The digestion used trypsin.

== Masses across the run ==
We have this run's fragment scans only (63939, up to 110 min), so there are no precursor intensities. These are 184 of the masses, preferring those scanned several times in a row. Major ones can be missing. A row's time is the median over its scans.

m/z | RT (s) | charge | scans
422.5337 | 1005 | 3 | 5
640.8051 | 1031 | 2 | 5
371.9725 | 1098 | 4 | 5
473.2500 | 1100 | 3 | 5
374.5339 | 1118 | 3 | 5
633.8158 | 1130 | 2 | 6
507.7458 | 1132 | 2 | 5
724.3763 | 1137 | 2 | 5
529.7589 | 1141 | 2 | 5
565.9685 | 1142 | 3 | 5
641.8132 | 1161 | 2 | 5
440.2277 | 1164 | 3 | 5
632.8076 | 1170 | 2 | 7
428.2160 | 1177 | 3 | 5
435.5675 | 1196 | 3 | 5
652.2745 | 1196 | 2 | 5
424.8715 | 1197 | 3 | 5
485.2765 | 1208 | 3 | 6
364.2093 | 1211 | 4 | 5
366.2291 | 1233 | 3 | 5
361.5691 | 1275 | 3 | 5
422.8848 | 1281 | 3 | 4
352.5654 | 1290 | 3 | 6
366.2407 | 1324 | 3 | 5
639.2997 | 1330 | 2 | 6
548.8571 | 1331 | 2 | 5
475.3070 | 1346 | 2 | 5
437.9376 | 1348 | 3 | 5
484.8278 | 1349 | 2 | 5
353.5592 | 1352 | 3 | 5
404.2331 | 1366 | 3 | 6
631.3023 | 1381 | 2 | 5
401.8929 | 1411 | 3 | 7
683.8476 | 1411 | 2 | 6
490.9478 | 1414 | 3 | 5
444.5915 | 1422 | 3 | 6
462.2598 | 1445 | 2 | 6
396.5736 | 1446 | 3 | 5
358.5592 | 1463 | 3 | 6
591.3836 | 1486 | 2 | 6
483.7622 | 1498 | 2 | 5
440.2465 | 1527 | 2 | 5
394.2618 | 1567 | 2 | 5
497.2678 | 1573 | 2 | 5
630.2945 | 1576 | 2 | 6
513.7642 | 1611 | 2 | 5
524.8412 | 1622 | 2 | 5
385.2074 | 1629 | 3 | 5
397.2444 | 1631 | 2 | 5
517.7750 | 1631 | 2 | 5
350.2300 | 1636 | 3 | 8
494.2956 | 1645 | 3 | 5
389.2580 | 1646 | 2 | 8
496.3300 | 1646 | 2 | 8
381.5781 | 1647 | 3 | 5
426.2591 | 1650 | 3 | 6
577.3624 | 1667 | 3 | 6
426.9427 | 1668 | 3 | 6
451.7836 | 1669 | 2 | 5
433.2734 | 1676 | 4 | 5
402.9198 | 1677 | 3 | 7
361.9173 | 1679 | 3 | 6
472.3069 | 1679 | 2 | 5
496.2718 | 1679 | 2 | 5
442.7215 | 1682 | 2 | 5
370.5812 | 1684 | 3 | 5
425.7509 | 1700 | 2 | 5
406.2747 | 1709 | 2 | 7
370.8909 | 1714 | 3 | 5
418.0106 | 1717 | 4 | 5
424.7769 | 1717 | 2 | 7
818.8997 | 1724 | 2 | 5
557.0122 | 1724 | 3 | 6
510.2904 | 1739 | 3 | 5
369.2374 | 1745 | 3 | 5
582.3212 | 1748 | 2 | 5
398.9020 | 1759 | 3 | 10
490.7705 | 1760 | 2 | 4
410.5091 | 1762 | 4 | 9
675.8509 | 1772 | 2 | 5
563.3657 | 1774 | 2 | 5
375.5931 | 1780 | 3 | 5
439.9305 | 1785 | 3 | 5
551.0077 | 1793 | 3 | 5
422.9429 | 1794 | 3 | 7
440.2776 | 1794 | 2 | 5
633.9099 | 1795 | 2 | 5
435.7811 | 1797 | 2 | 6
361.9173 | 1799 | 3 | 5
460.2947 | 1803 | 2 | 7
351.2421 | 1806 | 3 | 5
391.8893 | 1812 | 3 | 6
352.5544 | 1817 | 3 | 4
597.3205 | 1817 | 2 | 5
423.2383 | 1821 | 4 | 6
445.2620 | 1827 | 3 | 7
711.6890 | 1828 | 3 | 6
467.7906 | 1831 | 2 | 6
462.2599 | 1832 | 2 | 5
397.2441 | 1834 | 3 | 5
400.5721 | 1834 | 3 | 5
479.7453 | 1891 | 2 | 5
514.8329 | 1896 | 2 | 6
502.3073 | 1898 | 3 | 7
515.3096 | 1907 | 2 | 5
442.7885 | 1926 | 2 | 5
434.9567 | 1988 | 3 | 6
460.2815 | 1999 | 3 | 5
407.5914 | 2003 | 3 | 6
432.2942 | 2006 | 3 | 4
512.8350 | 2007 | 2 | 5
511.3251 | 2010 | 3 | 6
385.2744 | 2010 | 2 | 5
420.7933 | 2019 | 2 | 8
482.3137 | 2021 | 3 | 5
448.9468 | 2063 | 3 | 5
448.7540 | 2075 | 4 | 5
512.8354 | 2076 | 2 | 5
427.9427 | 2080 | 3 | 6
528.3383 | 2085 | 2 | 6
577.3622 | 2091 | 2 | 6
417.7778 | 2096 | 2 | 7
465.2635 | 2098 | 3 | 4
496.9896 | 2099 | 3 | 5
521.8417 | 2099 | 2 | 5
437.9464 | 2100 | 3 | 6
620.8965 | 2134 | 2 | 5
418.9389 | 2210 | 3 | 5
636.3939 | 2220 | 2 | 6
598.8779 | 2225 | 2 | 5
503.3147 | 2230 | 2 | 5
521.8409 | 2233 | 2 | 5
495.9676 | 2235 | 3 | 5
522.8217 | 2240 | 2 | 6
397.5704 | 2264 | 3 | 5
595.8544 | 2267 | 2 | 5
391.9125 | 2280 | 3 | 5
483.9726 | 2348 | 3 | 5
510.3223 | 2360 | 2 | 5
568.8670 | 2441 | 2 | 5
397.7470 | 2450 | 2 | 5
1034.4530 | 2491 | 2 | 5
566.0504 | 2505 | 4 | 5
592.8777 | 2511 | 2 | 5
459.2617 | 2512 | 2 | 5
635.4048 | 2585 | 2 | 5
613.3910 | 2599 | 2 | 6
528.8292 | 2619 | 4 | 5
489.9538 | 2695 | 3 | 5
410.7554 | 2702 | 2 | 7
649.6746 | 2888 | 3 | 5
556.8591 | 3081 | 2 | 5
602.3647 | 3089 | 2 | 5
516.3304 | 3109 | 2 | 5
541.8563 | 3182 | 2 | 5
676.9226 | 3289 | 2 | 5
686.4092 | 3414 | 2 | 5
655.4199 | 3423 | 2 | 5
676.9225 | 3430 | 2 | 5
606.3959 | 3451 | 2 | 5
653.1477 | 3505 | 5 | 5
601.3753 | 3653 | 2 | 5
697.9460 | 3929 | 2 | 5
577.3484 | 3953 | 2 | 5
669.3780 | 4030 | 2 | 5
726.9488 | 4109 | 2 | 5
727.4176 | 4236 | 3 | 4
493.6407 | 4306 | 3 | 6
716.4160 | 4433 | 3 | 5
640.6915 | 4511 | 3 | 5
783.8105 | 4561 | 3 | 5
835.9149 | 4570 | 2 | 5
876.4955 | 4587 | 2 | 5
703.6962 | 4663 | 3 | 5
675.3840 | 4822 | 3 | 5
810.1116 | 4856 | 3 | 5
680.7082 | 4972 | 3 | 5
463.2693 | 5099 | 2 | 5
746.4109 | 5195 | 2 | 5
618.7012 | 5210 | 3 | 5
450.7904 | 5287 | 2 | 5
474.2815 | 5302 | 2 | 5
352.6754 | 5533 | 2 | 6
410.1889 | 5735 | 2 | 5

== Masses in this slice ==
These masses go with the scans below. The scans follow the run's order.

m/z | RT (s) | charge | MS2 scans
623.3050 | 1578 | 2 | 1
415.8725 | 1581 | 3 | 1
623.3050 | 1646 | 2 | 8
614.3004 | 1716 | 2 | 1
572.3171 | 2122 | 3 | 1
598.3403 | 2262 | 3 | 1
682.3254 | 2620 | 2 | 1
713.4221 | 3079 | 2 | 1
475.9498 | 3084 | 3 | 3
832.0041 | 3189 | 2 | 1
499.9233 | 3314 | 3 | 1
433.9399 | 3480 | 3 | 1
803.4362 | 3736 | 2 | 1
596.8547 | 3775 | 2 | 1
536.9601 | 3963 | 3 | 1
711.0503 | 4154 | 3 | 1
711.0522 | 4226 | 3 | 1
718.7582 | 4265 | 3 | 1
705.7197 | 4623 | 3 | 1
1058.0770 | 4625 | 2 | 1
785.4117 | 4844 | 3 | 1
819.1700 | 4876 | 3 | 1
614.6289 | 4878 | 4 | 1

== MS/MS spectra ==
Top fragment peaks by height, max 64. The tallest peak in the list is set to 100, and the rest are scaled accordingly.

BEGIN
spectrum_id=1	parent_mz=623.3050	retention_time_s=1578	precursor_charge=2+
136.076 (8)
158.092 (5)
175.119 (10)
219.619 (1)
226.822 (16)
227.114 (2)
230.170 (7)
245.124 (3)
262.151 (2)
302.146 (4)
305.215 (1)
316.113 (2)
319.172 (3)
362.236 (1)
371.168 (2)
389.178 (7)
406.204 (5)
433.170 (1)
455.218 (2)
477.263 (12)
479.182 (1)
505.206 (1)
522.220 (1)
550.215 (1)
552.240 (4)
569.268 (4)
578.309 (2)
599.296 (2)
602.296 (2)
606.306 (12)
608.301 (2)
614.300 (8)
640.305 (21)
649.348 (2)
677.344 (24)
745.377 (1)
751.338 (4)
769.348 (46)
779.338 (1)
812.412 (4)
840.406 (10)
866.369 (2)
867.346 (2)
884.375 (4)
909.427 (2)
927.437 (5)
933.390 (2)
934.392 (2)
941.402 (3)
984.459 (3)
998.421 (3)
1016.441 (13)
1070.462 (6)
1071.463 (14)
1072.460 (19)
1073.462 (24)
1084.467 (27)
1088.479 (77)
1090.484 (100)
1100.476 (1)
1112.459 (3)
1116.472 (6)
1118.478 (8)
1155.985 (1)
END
Explained peaks:
m/z 136.076: imm(Y)
m/z 158.092: y1-17
m/z 175.119: y1
m/z 245.124: y2-17
m/z 262.151: y2
m/z 302.146: y3-17
m/z 305.215: whole tag
m/z 316.113: internal DEA
m/z 319.172: y3
m/z 362.236: b1
m/z 389.178: y4-17
m/z 406.204: y4
m/z 477.263: b2
m/z 552.240: y5-17
m/z 569.268: y5
m/z 578.309: a3
m/z 606.306: b3
m/z 614.300: precursor-18^2
m/z 640.305: y6
m/z 649.348: a4
m/z 677.344: b4
m/z 751.338: y7-18
m/z 769.348: y7
m/z 812.412: a5
m/z 840.406: b5
m/z 866.369: y8-18
m/z 867.346: y8-17
m/z 884.375: y8
m/z 909.427: b6-18
m/z 927.437: b6
m/z 984.459: b7
Candidate sequences:
1. (tmtpro)-GDEAYSGSR | 0.99

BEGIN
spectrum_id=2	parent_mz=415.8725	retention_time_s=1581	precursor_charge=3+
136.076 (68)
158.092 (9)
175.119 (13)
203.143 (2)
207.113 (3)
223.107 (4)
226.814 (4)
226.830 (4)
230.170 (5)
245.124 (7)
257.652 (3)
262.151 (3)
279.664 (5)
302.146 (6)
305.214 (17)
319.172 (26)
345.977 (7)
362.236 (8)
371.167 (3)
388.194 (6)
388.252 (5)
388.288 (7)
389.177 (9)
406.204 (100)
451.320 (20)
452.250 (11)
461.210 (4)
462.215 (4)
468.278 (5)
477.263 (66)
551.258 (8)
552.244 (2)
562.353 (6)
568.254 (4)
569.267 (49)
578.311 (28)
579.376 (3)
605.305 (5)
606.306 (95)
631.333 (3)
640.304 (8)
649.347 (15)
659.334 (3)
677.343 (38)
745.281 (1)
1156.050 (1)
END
Same neutral mass as scan 1, at another charge and at about the same time. Recurring here: that scan's b3, b4, y1, y2, y3, y4, y5 and y6.
Explained peaks:
m/z 136.076: imm(Y)
m/z 158.092: y1-17
m/z 175.119: y1
m/z 245.124: y2-17
m/z 262.151: y2
m/z 302.146: y3-17
m/z 305.214: whole tag
m/z 319.172: y3
m/z 362.236: b1
m/z 388.194: y4-18
m/z 389.177: y4-17
m/z 406.204: y4
m/z 477.263: b2
m/z 551.258: y5-18
m/z 552.244: y5-17
m/z 569.267: y5
m/z 578.311: a3
m/z 606.306: b3
m/z 640.304: y6
m/z 649.347: a4
m/z 659.334: b4-18
m/z 677.343: b4
Candidate sequences:
1. (tmtpro)-GDEAYSGSR | 0.99

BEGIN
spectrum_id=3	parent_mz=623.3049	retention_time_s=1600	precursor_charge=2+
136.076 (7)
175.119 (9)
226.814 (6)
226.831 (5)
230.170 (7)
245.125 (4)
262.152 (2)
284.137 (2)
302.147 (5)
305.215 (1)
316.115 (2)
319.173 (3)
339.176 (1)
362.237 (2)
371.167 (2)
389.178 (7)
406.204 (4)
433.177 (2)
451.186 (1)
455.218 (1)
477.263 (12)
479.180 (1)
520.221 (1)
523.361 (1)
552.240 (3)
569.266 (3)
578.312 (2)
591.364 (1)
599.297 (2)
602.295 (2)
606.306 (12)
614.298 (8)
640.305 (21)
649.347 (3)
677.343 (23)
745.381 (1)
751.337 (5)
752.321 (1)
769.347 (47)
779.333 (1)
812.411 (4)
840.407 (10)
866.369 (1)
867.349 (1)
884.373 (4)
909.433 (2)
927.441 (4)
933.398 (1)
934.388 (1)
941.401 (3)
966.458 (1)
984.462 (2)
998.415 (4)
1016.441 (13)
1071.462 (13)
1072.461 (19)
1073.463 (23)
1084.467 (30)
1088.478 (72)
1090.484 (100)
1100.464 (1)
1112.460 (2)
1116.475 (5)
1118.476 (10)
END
The same precursor as scan 1 and at about the same time. Shared peaks include that scan's y1, y2, y3, y4, y5, y6, y7 and y8.
Explained peaks:
m/z 136.076: imm(Y)
m/z 175.119: y1
m/z 245.125: y2-17
m/z 262.152: y2
m/z 302.147: y3-17
m/z 305.215: whole tag
m/z 316.115: internal DEA
m/z 319.173: y3
m/z 362.237: b1
m/z 389.178: y4-17
m/z 406.204: y4
m/z 451.186: internal EAYS
m/z 477.263: b2
m/z 479.180: internal DEAY
m/z 552.240: y5-17
m/z 569.266: y5
m/z 578.312: a3
m/z 606.306: b3
m/z 614.298: precursor-18^2
m/z 640.305: y6
m/z 649.347: a4
m/z 677.343: b4
m/z 751.337: y7-18
m/z 752.321: y7-17
m/z 769.347: y7
m/z 812.411: a5
m/z 840.407: b5
m/z 866.369: y8-18
m/z 867.349: y8-17
m/z 884.373: y8
m/z 909.433: b6-18
m/z 927.441: b6
m/z 966.458: b7-18
m/z 984.462: b7
Candidate sequences:
1. (tmtpro)-GDEAYSGSR | 0.99

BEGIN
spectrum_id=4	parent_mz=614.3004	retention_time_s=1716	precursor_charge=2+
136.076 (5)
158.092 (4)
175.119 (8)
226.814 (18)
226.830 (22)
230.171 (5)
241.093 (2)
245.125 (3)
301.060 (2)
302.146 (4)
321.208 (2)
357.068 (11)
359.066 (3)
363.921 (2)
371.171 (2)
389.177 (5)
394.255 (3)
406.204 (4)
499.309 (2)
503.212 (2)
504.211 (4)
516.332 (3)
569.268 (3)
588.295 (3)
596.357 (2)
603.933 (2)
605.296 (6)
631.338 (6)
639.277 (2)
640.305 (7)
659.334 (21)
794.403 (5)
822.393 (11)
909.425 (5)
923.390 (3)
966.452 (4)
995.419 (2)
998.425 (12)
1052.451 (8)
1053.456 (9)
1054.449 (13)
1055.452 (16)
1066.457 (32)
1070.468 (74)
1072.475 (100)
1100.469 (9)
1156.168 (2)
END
Against scan 3, this peptide measures about 18.01 Da lighter. Recurring here: that scan's y1, y4, y5 and y6. Shifted by that mass: that scan's b3 to 588.295, b4 to 659.334, b5 to 822.393, b6 to 909.425, b7 to 966.452.
Explained peaks:
m/z 136.076: imm(Y)
m/z 158.092: y1-17
m/z 175.119: y1
m/z 245.125: y2-17
m/z 302.146: y3-17
m/z 389.177: y4-17
m/z 406.204: y4
m/z 569.268: y5
m/z 588.295: b3
m/z 605.296: precursor-18^2
m/z 631.338: a4
m/z 640.305: y6
m/z 659.334: b4
m/z 794.403: a5
m/z 822.393: b5
m/z 909.425: b6
m/z 966.452: b7
Candidate sequences:
1. (tmtpro)-GD(-h2o)EAYSGSR | 0.60
2. (tmtpro)-GDE(-h2o)AYSGSR | 0.25
Too few site-determining ions to place the modification firmly.

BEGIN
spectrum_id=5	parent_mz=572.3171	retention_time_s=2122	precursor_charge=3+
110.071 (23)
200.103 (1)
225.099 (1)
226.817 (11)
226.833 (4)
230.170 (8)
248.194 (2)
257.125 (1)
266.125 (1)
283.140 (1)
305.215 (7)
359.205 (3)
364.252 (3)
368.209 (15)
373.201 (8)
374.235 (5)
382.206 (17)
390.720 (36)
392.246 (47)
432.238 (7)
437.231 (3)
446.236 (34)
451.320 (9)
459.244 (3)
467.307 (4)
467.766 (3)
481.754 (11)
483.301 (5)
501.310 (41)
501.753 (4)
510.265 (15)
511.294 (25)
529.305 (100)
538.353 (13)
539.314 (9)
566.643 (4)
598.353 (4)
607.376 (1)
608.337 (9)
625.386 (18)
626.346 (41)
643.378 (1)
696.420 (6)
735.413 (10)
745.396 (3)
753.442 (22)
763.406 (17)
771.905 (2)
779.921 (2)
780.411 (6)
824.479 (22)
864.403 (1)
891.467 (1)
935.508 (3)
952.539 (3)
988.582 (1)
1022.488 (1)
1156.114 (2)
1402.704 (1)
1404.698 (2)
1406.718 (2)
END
Explained peaks:
m/z 110.071: imm(H)
m/z 200.103: internal QA
m/z 225.099: internal SH
m/z 257.125: internal QAG
m/z 266.125: internal HQ
m/z 305.215: whole tag
m/z 364.252: a1
m/z 373.201: b4-18^2
m/z 382.206: b4^2
m/z 392.246: b1
m/z 437.231: b5-18^2
m/z 446.236: b5^2
m/z 451.320: y1
m/z 467.766: y7-18^2
m/z 481.754: b6^2
m/z 501.753: b7-17^2
m/z 510.265: b7^2
m/z 538.353: y2
m/z 539.314: b2
m/z 566.643: precursor-17^3
m/z 598.353: a3
m/z 607.376: y3-18
m/z 608.337: b3-18
m/z 625.386: y3
m/z 626.346: b3
m/z 696.420: y4
m/z 735.413: a4
m/z 745.396: b4-18
m/z 753.442: y5
m/z 763.406: b4
m/z 824.479: y6
m/z 891.467: b5
m/z 935.508: y7-17
m/z 952.539: y7
Candidate sequences:
1. (tmtpro)-SFSHQAGASSK(tmtpro) | 0.99

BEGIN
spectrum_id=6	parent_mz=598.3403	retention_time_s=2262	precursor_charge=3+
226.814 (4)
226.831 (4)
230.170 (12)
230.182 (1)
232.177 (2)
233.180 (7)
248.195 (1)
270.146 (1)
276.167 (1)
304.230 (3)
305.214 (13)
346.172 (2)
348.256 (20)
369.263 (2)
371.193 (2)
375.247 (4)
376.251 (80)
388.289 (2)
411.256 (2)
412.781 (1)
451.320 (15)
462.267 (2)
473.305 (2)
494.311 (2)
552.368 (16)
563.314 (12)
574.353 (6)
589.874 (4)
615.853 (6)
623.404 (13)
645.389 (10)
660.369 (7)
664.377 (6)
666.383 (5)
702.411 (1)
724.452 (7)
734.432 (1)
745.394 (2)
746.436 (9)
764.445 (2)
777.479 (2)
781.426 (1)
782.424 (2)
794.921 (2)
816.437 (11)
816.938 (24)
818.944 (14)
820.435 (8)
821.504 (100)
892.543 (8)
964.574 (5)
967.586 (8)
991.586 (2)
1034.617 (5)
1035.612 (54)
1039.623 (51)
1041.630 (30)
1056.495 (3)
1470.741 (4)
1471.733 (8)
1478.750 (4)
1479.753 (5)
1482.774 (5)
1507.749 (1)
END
Explained peaks:
m/z 276.167: y2
m/z 305.214: whole tag
m/z 346.172: y3-17
m/z 369.263: b1^2
m/z 412.781: b2^2
m/z 462.267: y4
m/z 494.311: b3^2
m/z 563.314: y5
m/z 615.853: b5^2
m/z 666.383: b6^2
m/z 1056.495: y9
Candidate sequences:
1. (tmtpro)-K(tmtpro)SYQDTVSTR | 0.90

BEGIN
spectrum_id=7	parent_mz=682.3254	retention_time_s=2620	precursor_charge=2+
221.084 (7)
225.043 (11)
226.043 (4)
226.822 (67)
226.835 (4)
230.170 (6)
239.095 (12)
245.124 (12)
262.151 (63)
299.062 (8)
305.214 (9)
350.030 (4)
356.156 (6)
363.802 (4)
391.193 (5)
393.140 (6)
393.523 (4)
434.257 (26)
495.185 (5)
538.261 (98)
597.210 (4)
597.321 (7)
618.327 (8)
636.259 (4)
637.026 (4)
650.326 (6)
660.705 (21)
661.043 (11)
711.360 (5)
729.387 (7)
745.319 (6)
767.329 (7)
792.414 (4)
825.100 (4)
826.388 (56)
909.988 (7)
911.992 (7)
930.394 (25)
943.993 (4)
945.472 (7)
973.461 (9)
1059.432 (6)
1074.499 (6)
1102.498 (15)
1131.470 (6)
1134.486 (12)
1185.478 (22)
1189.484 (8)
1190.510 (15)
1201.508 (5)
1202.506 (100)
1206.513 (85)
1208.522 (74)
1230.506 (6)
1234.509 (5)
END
Explained peaks:
m/z 245.124: y2-17
m/z 262.151: y2
m/z 305.214: whole tag
m/z 391.193: y3
m/z 393.140: internal YND
m/z 434.257: b1
m/z 538.261: y4
m/z 597.321: b2
m/z 636.259: y5-17
m/z 711.360: b3
m/z 767.329: y6
m/z 826.388: b4
m/z 930.394: y7
m/z 973.461: b5
m/z 1074.499: a6
m/z 1102.498: b6
Candidate sequences:
1. (tmtpro)-EYNDFESR | 0.99

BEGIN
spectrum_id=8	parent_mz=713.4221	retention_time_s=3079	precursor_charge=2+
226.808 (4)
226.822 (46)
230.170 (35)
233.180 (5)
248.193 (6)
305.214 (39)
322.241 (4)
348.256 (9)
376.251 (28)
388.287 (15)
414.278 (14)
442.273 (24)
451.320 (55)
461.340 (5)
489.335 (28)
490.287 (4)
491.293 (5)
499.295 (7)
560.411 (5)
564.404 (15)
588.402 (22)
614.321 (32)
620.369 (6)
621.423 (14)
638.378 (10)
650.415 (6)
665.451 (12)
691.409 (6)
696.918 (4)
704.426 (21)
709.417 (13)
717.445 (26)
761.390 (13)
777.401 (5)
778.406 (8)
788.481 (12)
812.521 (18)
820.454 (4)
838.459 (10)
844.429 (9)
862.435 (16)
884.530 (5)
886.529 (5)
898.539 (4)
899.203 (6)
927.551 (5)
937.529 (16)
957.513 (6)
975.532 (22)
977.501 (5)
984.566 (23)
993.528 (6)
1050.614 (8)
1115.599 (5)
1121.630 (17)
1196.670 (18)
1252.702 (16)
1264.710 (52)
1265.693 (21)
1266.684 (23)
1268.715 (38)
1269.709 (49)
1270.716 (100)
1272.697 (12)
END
Explained peaks:
m/z 305.214: whole tag
m/z 414.278: a1
m/z 442.273: b1
m/z 451.320: y1
m/z 499.295: b2
m/z 564.404: y2
m/z 614.321: b3
m/z 665.451: y3
m/z 761.390: b4
m/z 812.521: y4
m/z 844.429: b5-18
m/z 862.435: b5
m/z 927.551: y5
m/z 957.513: b6-18
m/z 984.566: y6
Candidate sequences:
1. (tmtpro)-HGDFTIK(tmtpro) | 0.99
Probably mixed in: (tmtpro)-WGTEAQK(tmtpro) (2+, m/z 714.41): y3 650.415, b4 778.406, y6 937.529, b6 977.501

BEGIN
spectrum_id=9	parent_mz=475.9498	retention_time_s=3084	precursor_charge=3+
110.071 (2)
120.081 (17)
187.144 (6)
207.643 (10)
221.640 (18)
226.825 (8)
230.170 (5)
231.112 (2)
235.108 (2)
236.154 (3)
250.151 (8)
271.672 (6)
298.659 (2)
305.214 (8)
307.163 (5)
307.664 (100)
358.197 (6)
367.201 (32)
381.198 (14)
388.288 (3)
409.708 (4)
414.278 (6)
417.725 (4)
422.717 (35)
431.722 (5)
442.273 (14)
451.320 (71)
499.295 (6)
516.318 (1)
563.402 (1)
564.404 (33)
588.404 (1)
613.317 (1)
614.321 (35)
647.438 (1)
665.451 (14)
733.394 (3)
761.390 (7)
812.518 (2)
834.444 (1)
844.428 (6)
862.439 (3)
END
Same neutral mass as scan 8, in a different charge state and at about the same time. Shared peaks include scan 8's b2, b3, b4, b5, y1, y2, y3 and y4.
Explained peaks:
m/z 110.071: imm(H)
m/z 120.081: imm(F)
m/z 221.640: b1^2
m/z 250.151: b2^2
m/z 298.659: b3-18^2
m/z 305.214: whole tag
m/z 307.664: b3^2
m/z 381.198: b4^2
m/z 414.278: a1
m/z 422.717: b5-18^2
m/z 431.722: b5^2
m/z 442.273: b1
m/z 451.320: y1
m/z 499.295: b2
m/z 564.404: y2
m/z 614.321: b3
m/z 647.438: y3-18
m/z 665.451: y3
m/z 733.394: a4
m/z 761.390: b4
m/z 812.518: y4
m/z 834.444: a5
m/z 844.428: b5-18
m/z 862.439: b5
Candidate sequences:
1. (tmtpro)-HGDFTIK(tmtpro) | 0.99

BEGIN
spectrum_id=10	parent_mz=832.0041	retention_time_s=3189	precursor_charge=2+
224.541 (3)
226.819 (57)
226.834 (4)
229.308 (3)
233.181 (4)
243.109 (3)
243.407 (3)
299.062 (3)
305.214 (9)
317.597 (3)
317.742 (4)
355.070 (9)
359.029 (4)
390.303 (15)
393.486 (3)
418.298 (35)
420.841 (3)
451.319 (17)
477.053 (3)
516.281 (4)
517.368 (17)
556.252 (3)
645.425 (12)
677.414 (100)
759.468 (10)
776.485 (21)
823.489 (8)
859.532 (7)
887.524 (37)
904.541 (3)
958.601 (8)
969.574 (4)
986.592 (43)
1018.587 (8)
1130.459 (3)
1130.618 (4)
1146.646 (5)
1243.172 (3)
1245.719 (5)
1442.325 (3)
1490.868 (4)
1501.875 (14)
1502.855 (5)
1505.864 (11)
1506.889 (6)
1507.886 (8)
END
Explained peaks:
m/z 243.109: internal QN
m/z 305.214: whole tag
m/z 390.303: a1
m/z 418.298: b1
m/z 451.319: y1
m/z 517.368: b2
m/z 645.425: b3
m/z 677.414: y3
m/z 759.468: b4
m/z 776.485: y4
m/z 823.489: precursor-17^2
m/z 859.532: a5
m/z 887.524: b5
m/z 904.541: y5
m/z 958.601: a6
m/z 969.574: b6-17
m/z 986.592: b6
m/z 1018.587: y6
m/z 1146.646: y7
m/z 1245.719: y8
Candidate sequences:
1. (tmtpro)-IVQNQVPEK(tmtpro) | 0.99

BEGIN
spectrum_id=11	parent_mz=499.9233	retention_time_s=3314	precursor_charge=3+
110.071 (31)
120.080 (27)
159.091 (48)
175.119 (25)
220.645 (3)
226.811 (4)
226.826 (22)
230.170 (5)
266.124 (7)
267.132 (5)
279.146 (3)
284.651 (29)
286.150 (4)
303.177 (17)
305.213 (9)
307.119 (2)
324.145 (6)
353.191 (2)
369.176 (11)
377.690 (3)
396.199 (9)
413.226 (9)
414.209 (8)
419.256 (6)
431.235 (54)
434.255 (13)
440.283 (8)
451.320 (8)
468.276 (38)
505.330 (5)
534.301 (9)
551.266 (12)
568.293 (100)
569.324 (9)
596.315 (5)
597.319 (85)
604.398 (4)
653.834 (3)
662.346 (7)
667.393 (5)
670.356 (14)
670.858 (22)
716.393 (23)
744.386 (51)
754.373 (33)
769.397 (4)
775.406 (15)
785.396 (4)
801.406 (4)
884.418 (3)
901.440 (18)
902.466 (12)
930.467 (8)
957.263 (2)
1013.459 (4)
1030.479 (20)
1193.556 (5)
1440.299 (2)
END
Explained peaks:
m/z 110.071: imm(H)
m/z 120.080: imm(F)
m/z 159.091: imm(W)
m/z 175.119: y1
m/z 266.124: internal HQ
m/z 284.651: y4^2
m/z 286.150: y2-17
m/z 303.177: y2
m/z 305.213: whole tag
m/z 324.145: internal WH
m/z 369.176: y5-17^2
m/z 377.690: y5^2
m/z 413.226: y3-18
m/z 414.209: y3-17
m/z 431.235: y3
m/z 440.283: a1
m/z 468.276: b1
m/z 551.266: y4-17
m/z 568.293: y4
m/z 569.324: a2
m/z 597.319: b2
m/z 716.393: a3
m/z 744.386: b3
m/z 754.373: y5
m/z 884.418: y6-17
m/z 901.440: y6
m/z 902.466: a4
m/z 930.467: b4
m/z 1013.459: y7-17
m/z 1030.479: y7
Candidate sequences:
1. (tmtpro)-YEFWHQQR | 0.99

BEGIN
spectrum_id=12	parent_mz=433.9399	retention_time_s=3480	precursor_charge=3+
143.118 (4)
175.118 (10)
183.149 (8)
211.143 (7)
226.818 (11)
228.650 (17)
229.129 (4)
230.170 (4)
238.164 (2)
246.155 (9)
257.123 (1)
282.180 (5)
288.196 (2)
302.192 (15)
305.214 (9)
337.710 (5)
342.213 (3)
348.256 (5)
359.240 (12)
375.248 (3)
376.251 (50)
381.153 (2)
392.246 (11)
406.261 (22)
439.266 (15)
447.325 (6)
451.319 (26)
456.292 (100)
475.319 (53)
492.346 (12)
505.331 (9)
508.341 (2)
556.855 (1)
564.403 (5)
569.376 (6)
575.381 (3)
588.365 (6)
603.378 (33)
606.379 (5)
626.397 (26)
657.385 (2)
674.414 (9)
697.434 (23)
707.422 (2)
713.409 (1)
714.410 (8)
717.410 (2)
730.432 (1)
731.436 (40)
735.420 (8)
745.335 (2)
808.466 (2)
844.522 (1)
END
Explained peaks:
m/z 175.118: y1
m/z 183.149: internal IP-28
m/z 211.143: internal IP
m/z 228.650: y4^2
m/z 229.129: y2-17
m/z 246.155: y2
m/z 257.123: internal QAG
m/z 282.180: internal PLA
m/z 305.214: whole tag
m/z 342.213: y3-17
m/z 348.256: a1
m/z 359.240: y3
m/z 376.251: b1
m/z 439.266: y4-17
m/z 447.325: a2
m/z 456.292: y4
m/z 475.319: b2
m/z 569.376: y5
m/z 575.381: a3
m/z 603.378: b3
m/z 626.397: y6
m/z 657.385: b4-17
m/z 674.414: b4
m/z 697.434: y7
m/z 714.410: b5-17
m/z 731.436: b5
m/z 808.466: y8-17
m/z 844.522: b6
Candidate sequences:
1. (tmtpro)-AVQAGIPLAR | 0.99

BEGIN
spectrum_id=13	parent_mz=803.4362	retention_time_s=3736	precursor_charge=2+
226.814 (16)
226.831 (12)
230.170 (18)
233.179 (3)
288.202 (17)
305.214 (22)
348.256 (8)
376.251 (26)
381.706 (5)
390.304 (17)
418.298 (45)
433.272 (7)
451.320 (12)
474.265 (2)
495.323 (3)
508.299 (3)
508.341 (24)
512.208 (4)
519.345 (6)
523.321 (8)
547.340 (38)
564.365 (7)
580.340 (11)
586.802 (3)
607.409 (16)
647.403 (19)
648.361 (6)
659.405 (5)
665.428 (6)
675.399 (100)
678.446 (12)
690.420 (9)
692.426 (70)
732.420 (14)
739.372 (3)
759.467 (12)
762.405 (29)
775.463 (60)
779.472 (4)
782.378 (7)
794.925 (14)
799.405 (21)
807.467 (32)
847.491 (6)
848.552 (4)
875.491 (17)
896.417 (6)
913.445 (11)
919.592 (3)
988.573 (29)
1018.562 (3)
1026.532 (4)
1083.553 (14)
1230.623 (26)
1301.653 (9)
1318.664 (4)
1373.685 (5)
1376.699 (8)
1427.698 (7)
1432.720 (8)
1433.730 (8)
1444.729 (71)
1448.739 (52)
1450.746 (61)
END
Explained peaks:
m/z 288.202: y2
m/z 305.214: whole tag
m/z 348.256: a1
m/z 376.251: b1
m/z 474.265: y4
m/z 495.323: a2
m/z 512.208: internal PNNGE
m/z 523.321: b2
m/z 580.340: b3
m/z 779.472: a5
m/z 782.378: y7-17
m/z 794.925: precursor-17^2
m/z 799.405: y7
m/z 807.467: b5
m/z 896.417: y8-17
m/z 913.445: y8
m/z 1018.562: b7
m/z 1026.532: y9
m/z 1083.553: y10
m/z 1230.623: y11
m/z 1301.653: b10-17
m/z 1318.664: b10
Candidate sequences:
1. (tmtpro)-AFGLNPNNGELR | 0.99

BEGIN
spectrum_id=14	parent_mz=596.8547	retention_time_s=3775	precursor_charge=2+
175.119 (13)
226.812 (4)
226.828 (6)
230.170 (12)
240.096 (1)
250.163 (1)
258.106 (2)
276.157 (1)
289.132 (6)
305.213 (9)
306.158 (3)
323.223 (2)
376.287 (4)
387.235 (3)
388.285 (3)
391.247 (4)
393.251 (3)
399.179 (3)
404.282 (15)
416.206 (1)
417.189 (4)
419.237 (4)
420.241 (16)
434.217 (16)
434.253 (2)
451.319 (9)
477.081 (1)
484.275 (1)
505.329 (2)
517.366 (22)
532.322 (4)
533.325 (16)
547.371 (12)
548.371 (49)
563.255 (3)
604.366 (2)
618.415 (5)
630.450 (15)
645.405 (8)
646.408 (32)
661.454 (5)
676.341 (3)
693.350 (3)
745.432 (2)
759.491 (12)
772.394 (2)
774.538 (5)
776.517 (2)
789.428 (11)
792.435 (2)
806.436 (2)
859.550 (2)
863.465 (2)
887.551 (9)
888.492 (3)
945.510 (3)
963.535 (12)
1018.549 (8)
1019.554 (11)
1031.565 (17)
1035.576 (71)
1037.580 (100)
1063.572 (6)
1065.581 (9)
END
Explained peaks:
m/z 175.119: y1
m/z 289.132: y2-17
m/z 305.213: whole tag
m/z 306.158: y2
m/z 376.287: a1
m/z 404.282: b1
m/z 416.206: y3-18
m/z 417.189: y3-17
m/z 434.217: y3
m/z 484.275: internal LIEQ
m/z 517.366: b2
m/z 563.255: y4
m/z 630.450: b3
m/z 676.341: y5
m/z 759.491: b4
m/z 772.394: y6-17
m/z 789.428: y6
m/z 859.550: a5
m/z 887.551: b5
Candidate sequences:
1. (tmtpro)-VLIEQMR | 0.99

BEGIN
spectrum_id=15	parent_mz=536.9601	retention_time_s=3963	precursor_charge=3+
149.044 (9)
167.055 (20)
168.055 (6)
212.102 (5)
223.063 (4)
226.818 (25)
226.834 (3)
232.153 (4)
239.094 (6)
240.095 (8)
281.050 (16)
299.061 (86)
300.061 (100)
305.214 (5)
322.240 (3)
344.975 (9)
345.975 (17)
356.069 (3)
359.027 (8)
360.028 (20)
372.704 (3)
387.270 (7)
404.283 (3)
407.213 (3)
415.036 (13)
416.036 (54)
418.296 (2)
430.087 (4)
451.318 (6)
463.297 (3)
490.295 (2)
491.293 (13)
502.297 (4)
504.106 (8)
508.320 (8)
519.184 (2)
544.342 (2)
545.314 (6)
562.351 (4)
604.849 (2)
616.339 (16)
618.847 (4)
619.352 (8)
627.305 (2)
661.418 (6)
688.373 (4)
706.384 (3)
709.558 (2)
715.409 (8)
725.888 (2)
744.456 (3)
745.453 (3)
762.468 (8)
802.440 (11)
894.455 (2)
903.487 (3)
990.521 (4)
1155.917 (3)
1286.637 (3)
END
Explained peaks:
m/z 305.214: whole tag
m/z 387.270: y3
m/z 463.297: a1
m/z 491.293: b1
m/z 502.297: y4
m/z 616.339: y5
m/z 619.352: b2
m/z 688.373: b3-18
m/z 706.384: b3
m/z 715.409: y6
m/z 802.440: y7
m/z 894.455: b5
m/z 903.487: y8
m/z 990.521: y9
Candidate sequences:
1. (tmtpro)-WQSTSVNDVLR | 0.90

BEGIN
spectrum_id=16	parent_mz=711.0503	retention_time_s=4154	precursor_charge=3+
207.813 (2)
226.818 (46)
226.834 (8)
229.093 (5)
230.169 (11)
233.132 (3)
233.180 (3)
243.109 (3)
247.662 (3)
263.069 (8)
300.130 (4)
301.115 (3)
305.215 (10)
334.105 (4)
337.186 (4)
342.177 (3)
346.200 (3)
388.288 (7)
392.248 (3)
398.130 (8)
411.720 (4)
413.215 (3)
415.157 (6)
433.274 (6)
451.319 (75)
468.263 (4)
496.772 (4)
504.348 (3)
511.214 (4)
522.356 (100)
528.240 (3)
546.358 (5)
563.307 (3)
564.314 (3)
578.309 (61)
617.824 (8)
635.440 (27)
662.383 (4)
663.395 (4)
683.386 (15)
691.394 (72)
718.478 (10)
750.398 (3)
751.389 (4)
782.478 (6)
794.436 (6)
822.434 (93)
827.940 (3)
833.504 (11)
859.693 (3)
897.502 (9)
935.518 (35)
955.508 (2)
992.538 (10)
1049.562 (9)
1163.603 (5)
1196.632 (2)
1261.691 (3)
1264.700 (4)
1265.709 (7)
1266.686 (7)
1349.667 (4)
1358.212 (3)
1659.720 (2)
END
Explained peaks:
m/z 229.093: internal GGN
m/z 243.109: internal GNA
m/z 263.069: internal DM(ox)
m/z 300.130: internal GGNA
m/z 301.115: internal NAD
m/z 305.215: whole tag
m/z 334.105: internal ADM(ox)
m/z 342.177: internal LGGN
m/z 451.319: y1
m/z 504.348: y2-18
m/z 522.356: y2
m/z 578.309: b3
m/z 635.440: y3
m/z 663.395: a4
m/z 691.394: b4
m/z 718.478: y4-64
m/z 782.478: y4
m/z 794.436: a5
m/z 822.434: b5
m/z 833.504: y5-64
m/z 897.502: y5
m/z 935.518: b6
m/z 992.538: b7
m/z 1049.562: b8
m/z 1163.603: b9
m/z 1196.632: y9
m/z 1349.667: b11
Candidate sequences:
1. (tmtpro)-GTDIMLGGNADM(ox)LAK(tmtpro) | 0.99

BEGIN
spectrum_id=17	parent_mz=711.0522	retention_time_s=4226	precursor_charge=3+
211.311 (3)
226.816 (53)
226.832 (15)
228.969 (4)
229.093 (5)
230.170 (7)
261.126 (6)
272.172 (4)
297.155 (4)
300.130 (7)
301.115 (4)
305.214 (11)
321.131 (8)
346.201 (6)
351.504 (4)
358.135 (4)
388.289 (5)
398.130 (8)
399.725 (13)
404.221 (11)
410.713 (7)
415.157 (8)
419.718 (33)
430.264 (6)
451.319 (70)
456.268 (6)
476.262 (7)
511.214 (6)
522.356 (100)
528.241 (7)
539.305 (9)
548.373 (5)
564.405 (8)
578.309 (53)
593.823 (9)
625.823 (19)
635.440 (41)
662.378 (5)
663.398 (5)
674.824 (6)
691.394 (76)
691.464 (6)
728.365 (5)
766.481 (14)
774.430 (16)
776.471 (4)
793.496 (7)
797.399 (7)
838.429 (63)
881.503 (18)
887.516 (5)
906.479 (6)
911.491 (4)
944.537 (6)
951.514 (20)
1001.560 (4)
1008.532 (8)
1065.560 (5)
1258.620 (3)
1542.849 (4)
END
The same precursor as scan 16. A modification may sit on another residue here, which would move the fragments between the two sites. The peaks in common include that scan's b3, b4, y1, y2 and y3.
Explained peaks:
m/z 229.093: internal GGN
m/z 261.126: internal IM(ox)
m/z 300.130: internal GGNA
m/z 301.115: internal NAD
m/z 305.214: whole tag
m/z 358.135: internal GNAD
m/z 451.319: y1
m/z 522.356: y2
m/z 578.309: b3
m/z 635.440: y3
m/z 663.398: a4
m/z 691.394: b4
m/z 766.481: y4
m/z 774.430: b5-64
m/z 838.429: b5
m/z 881.503: y5
m/z 887.516: b6-64
m/z 944.537: b7-64
m/z 951.514: b6
m/z 1001.560: b8-64
m/z 1008.532: b7
m/z 1065.560: b8
Candidate sequences:
1. (tmtpro)-GTDIM(ox)LGGNADMLAK(tmtpro) | 0.99

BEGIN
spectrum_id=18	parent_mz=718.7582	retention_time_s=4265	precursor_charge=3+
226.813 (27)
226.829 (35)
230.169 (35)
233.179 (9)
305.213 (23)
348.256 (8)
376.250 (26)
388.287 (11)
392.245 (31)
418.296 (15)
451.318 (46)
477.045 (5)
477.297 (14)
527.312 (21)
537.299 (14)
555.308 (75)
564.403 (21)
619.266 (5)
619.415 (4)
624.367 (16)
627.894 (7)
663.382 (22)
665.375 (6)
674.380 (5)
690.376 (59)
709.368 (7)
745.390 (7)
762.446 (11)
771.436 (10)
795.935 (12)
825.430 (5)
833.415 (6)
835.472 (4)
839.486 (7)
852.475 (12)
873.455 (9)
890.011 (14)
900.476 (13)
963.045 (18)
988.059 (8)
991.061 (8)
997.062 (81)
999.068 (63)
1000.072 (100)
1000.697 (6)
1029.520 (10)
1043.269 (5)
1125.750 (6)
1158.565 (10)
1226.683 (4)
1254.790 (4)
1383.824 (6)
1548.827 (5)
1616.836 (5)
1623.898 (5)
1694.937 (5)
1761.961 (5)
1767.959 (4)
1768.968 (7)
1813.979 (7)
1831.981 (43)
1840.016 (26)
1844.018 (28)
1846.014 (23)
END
Explained peaks:
m/z 305.213: whole tag
m/z 348.256: a1
m/z 376.250: b1
m/z 451.318: y1
m/z 477.297: b2
m/z 564.403: y2
m/z 624.367: b3
m/z 627.894: y5^2
m/z 771.436: b4
m/z 795.935: b8^2
m/z 839.486: y8^2
m/z 852.475: b9^2
m/z 890.011: y9^2
m/z 900.476: b5
m/z 1029.520: b6
m/z 1125.750: y4
m/z 1158.565: b7
m/z 1254.790: y5
m/z 1383.824: y6
Candidate sequences:
1. (tmtpro)-ATFFEEEK(tmtpro)LK(tmtpro) | 0.99

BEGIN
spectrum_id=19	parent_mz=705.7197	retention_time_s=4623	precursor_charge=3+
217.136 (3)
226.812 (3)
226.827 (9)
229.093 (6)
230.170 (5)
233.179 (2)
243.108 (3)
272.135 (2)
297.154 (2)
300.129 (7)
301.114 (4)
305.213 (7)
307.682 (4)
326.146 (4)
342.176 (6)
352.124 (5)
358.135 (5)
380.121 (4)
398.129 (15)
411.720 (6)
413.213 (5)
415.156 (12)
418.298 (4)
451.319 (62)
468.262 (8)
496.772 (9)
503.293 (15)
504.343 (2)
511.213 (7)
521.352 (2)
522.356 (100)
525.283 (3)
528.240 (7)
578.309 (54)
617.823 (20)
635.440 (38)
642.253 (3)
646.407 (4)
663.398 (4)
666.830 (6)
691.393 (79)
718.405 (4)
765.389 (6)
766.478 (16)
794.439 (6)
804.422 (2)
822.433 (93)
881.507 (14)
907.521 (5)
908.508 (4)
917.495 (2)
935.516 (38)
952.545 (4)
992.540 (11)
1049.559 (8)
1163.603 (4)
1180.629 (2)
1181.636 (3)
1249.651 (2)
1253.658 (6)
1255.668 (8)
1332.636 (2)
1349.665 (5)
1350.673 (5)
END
Compared with scan 16, the neutral mass is about 15.99 Da lighter. Shared peaks include that scan's b6, b7, b8, b9, b11, y1, y2 and y3. Moved by the same mass: scan 16's y4 to 766.478, y5 to 881.507, y9 to 1180.629.
Explained peaks:
m/z 229.093: internal GGN
m/z 243.108: internal GNA
m/z 300.129: internal GGNA
m/z 301.114: internal NAD
m/z 305.213: whole tag
m/z 342.176: internal LGGN
m/z 358.135: internal GNAD
m/z 451.319: y1
m/z 468.262: y6-17^2
m/z 504.343: y2-18
m/z 522.356: y2
m/z 525.283: y7-17^2
m/z 578.309: b3
m/z 635.440: y3
m/z 663.398: a4
m/z 691.393: b4
m/z 766.478: y4
m/z 794.439: a5
m/z 804.422: b5-18
m/z 822.433: b5
m/z 881.507: y5
m/z 907.521: a6
m/z 935.516: b6
m/z 952.545: y6
m/z 992.540: b7
m/z 1049.559: b8
m/z 1163.603: b9
m/z 1180.629: y9
m/z 1181.636: y9 isotope
m/z 1332.636: b11-17
m/z 1349.665: b11
m/z 1350.673: b11 isotope
Candidate sequences:
1. (tmtpro)-GTDIMLGGNADMLAK(tmtpro) | 0.99

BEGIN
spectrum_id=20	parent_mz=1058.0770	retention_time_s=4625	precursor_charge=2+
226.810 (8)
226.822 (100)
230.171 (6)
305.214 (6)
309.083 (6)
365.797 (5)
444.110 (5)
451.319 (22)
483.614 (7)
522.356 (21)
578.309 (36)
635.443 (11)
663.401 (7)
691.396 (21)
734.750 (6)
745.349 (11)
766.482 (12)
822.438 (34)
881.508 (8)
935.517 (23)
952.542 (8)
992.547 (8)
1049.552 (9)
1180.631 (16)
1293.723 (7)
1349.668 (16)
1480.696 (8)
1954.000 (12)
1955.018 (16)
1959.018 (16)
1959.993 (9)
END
The same neutral mass as scan 19, at another charge and at about the same time. Recurring here: scan 19's b11, y1, y2, y3, y4, y5, y6 and y9.
Explained peaks:
m/z 305.214: whole tag
m/z 451.319: y1
m/z 522.356: y2
m/z 578.309: b3
m/z 635.443: y3
m/z 663.401: a4
m/z 691.396: b4
m/z 766.482: y4
m/z 822.438: b5
m/z 881.508: y5
m/z 935.517: b6
m/z 952.542: y6
m/z 992.547: b7
m/z 1049.552: b8
m/z 1180.631: y9
m/z 1293.723: y10
m/z 1349.668: b11
m/z 1480.696: b12
Candidate sequences:
1. (tmtpro)-GTDIMLGGNADMLAK(tmtpro) | 0.99

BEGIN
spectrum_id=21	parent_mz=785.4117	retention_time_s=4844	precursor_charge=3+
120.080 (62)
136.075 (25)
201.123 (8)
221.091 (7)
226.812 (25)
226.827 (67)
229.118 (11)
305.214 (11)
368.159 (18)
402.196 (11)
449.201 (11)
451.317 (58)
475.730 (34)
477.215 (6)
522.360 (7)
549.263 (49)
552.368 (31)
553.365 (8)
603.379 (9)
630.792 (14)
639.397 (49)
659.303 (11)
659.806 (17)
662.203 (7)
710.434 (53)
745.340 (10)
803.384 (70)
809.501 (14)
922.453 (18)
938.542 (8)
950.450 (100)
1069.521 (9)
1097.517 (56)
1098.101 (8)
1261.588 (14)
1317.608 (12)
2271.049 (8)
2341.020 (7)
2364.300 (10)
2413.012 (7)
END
Explained peaks: no ion series assigned
Candidate sequences: no confident match

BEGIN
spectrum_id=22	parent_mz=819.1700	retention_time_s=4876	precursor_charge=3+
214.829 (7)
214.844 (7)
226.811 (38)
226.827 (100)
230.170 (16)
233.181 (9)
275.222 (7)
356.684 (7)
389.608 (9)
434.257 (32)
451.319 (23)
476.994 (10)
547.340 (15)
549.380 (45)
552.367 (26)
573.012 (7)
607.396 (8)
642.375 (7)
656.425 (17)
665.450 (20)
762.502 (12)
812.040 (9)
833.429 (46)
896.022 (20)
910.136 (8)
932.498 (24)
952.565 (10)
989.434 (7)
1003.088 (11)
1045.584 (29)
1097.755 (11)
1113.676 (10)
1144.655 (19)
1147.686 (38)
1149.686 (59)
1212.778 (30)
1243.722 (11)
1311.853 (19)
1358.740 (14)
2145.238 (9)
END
Explained peaks:
m/z 434.257: b1
m/z 451.319: y1
m/z 547.340: b2
m/z 549.380: y4^2
m/z 552.367: y2
m/z 656.425: y6^2
m/z 665.450: y3
m/z 762.502: y8^2
m/z 812.040: y9^2
m/z 833.429: b5
m/z 896.022: b11^2
m/z 932.498: b6
m/z 952.565: b12^2
m/z 1003.088: b13^2
m/z 1045.584: b7
m/z 1097.755: y4
m/z 1144.655: b8
m/z 1212.778: y5
m/z 1243.722: b9
m/z 1311.853: y6
m/z 1358.740: b10
Candidate sequences:
1. (tmtpro)-ELGNDVLVVDK(tmtpro)LTK(tmtpro) | 0.99

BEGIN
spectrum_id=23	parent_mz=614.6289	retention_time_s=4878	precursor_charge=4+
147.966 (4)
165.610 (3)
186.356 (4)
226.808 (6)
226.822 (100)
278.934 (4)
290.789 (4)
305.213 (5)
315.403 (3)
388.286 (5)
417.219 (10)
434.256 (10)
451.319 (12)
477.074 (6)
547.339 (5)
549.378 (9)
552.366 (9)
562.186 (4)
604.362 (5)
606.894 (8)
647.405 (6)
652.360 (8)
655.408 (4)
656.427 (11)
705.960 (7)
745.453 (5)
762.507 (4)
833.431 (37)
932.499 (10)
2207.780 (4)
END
The same neutral mass as scan 22, at another charge and at about the same time. The peaks in common include that scan's b2, b5, b6, y1, y2, y4^2, y6^2 and y8^2.
Explained peaks:
m/z 305.213: whole tag
m/z 434.256: b1
m/z 451.319: y1
m/z 547.339: b2
m/z 549.378: y4^2
m/z 552.366: y2
m/z 604.362: b3
m/z 606.894: y5^2
m/z 647.405: internal VDK(tmtpro)
m/z 656.427: y6^2
m/z 705.960: y7^2
m/z 762.507: y8^2
m/z 833.431: b5
m/z 932.499: b6
Candidate sequences:
1. (tmtpro)-ELGNDVLVVDK(tmtpro)LTK(tmtpro) | 0.99

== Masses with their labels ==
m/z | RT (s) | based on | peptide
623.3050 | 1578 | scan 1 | (tmtpro)-GDEAYSGSR
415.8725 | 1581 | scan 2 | (tmtpro)-GDEAYSGSR
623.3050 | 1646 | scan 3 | (tmtpro)-GDEAYSGSR
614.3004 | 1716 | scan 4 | (tmtpro)-GD(-h2o)EAYSGSR (site uncertain)
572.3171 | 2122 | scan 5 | (tmtpro)-SFSHQAGASSK(tmtpro)
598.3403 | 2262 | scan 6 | (tmtpro)-K(tmtpro)SYQDTVSTR
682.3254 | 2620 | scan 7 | (tmtpro)-EYNDFESR
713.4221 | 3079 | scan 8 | (tmtpro)-HGDFTIK(tmtpro)
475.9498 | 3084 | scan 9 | (tmtpro)-HGDFTIK(tmtpro)
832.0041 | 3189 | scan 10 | (tmtpro)-IVQNQVPEK(tmtpro)
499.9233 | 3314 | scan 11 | (tmtpro)-YEFWHQQR
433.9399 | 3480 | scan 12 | (tmtpro)-AVQAGIPLAR
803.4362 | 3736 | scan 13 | (tmtpro)-AFGLNPNNGELR
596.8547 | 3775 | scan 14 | (tmtpro)-VLIEQMR
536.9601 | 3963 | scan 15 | (tmtpro)-WQSTSVNDVLR
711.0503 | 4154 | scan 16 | (tmtpro)-GTDIMLGGNADM(ox)LAK(tmtpro)
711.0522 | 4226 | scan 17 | (tmtpro)-GTDIM(ox)LGGNADMLAK(tmtpro)
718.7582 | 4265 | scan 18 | (tmtpro)-ATFFEEEK(tmtpro)LK(tmtpro)
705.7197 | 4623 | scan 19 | (tmtpro)-GTDIMLGGNADMLAK(tmtpro)
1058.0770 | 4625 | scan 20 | (tmtpro)-GTDIMLGGNADMLAK(tmtpro)
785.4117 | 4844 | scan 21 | unassigned
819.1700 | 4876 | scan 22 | (tmtpro)-ELGNDVLVVDK(tmtpro)LTK(tmtpro)
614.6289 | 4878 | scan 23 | (tmtpro)-ELGNDVLVVDK(tmtpro)LTK(tmtpro)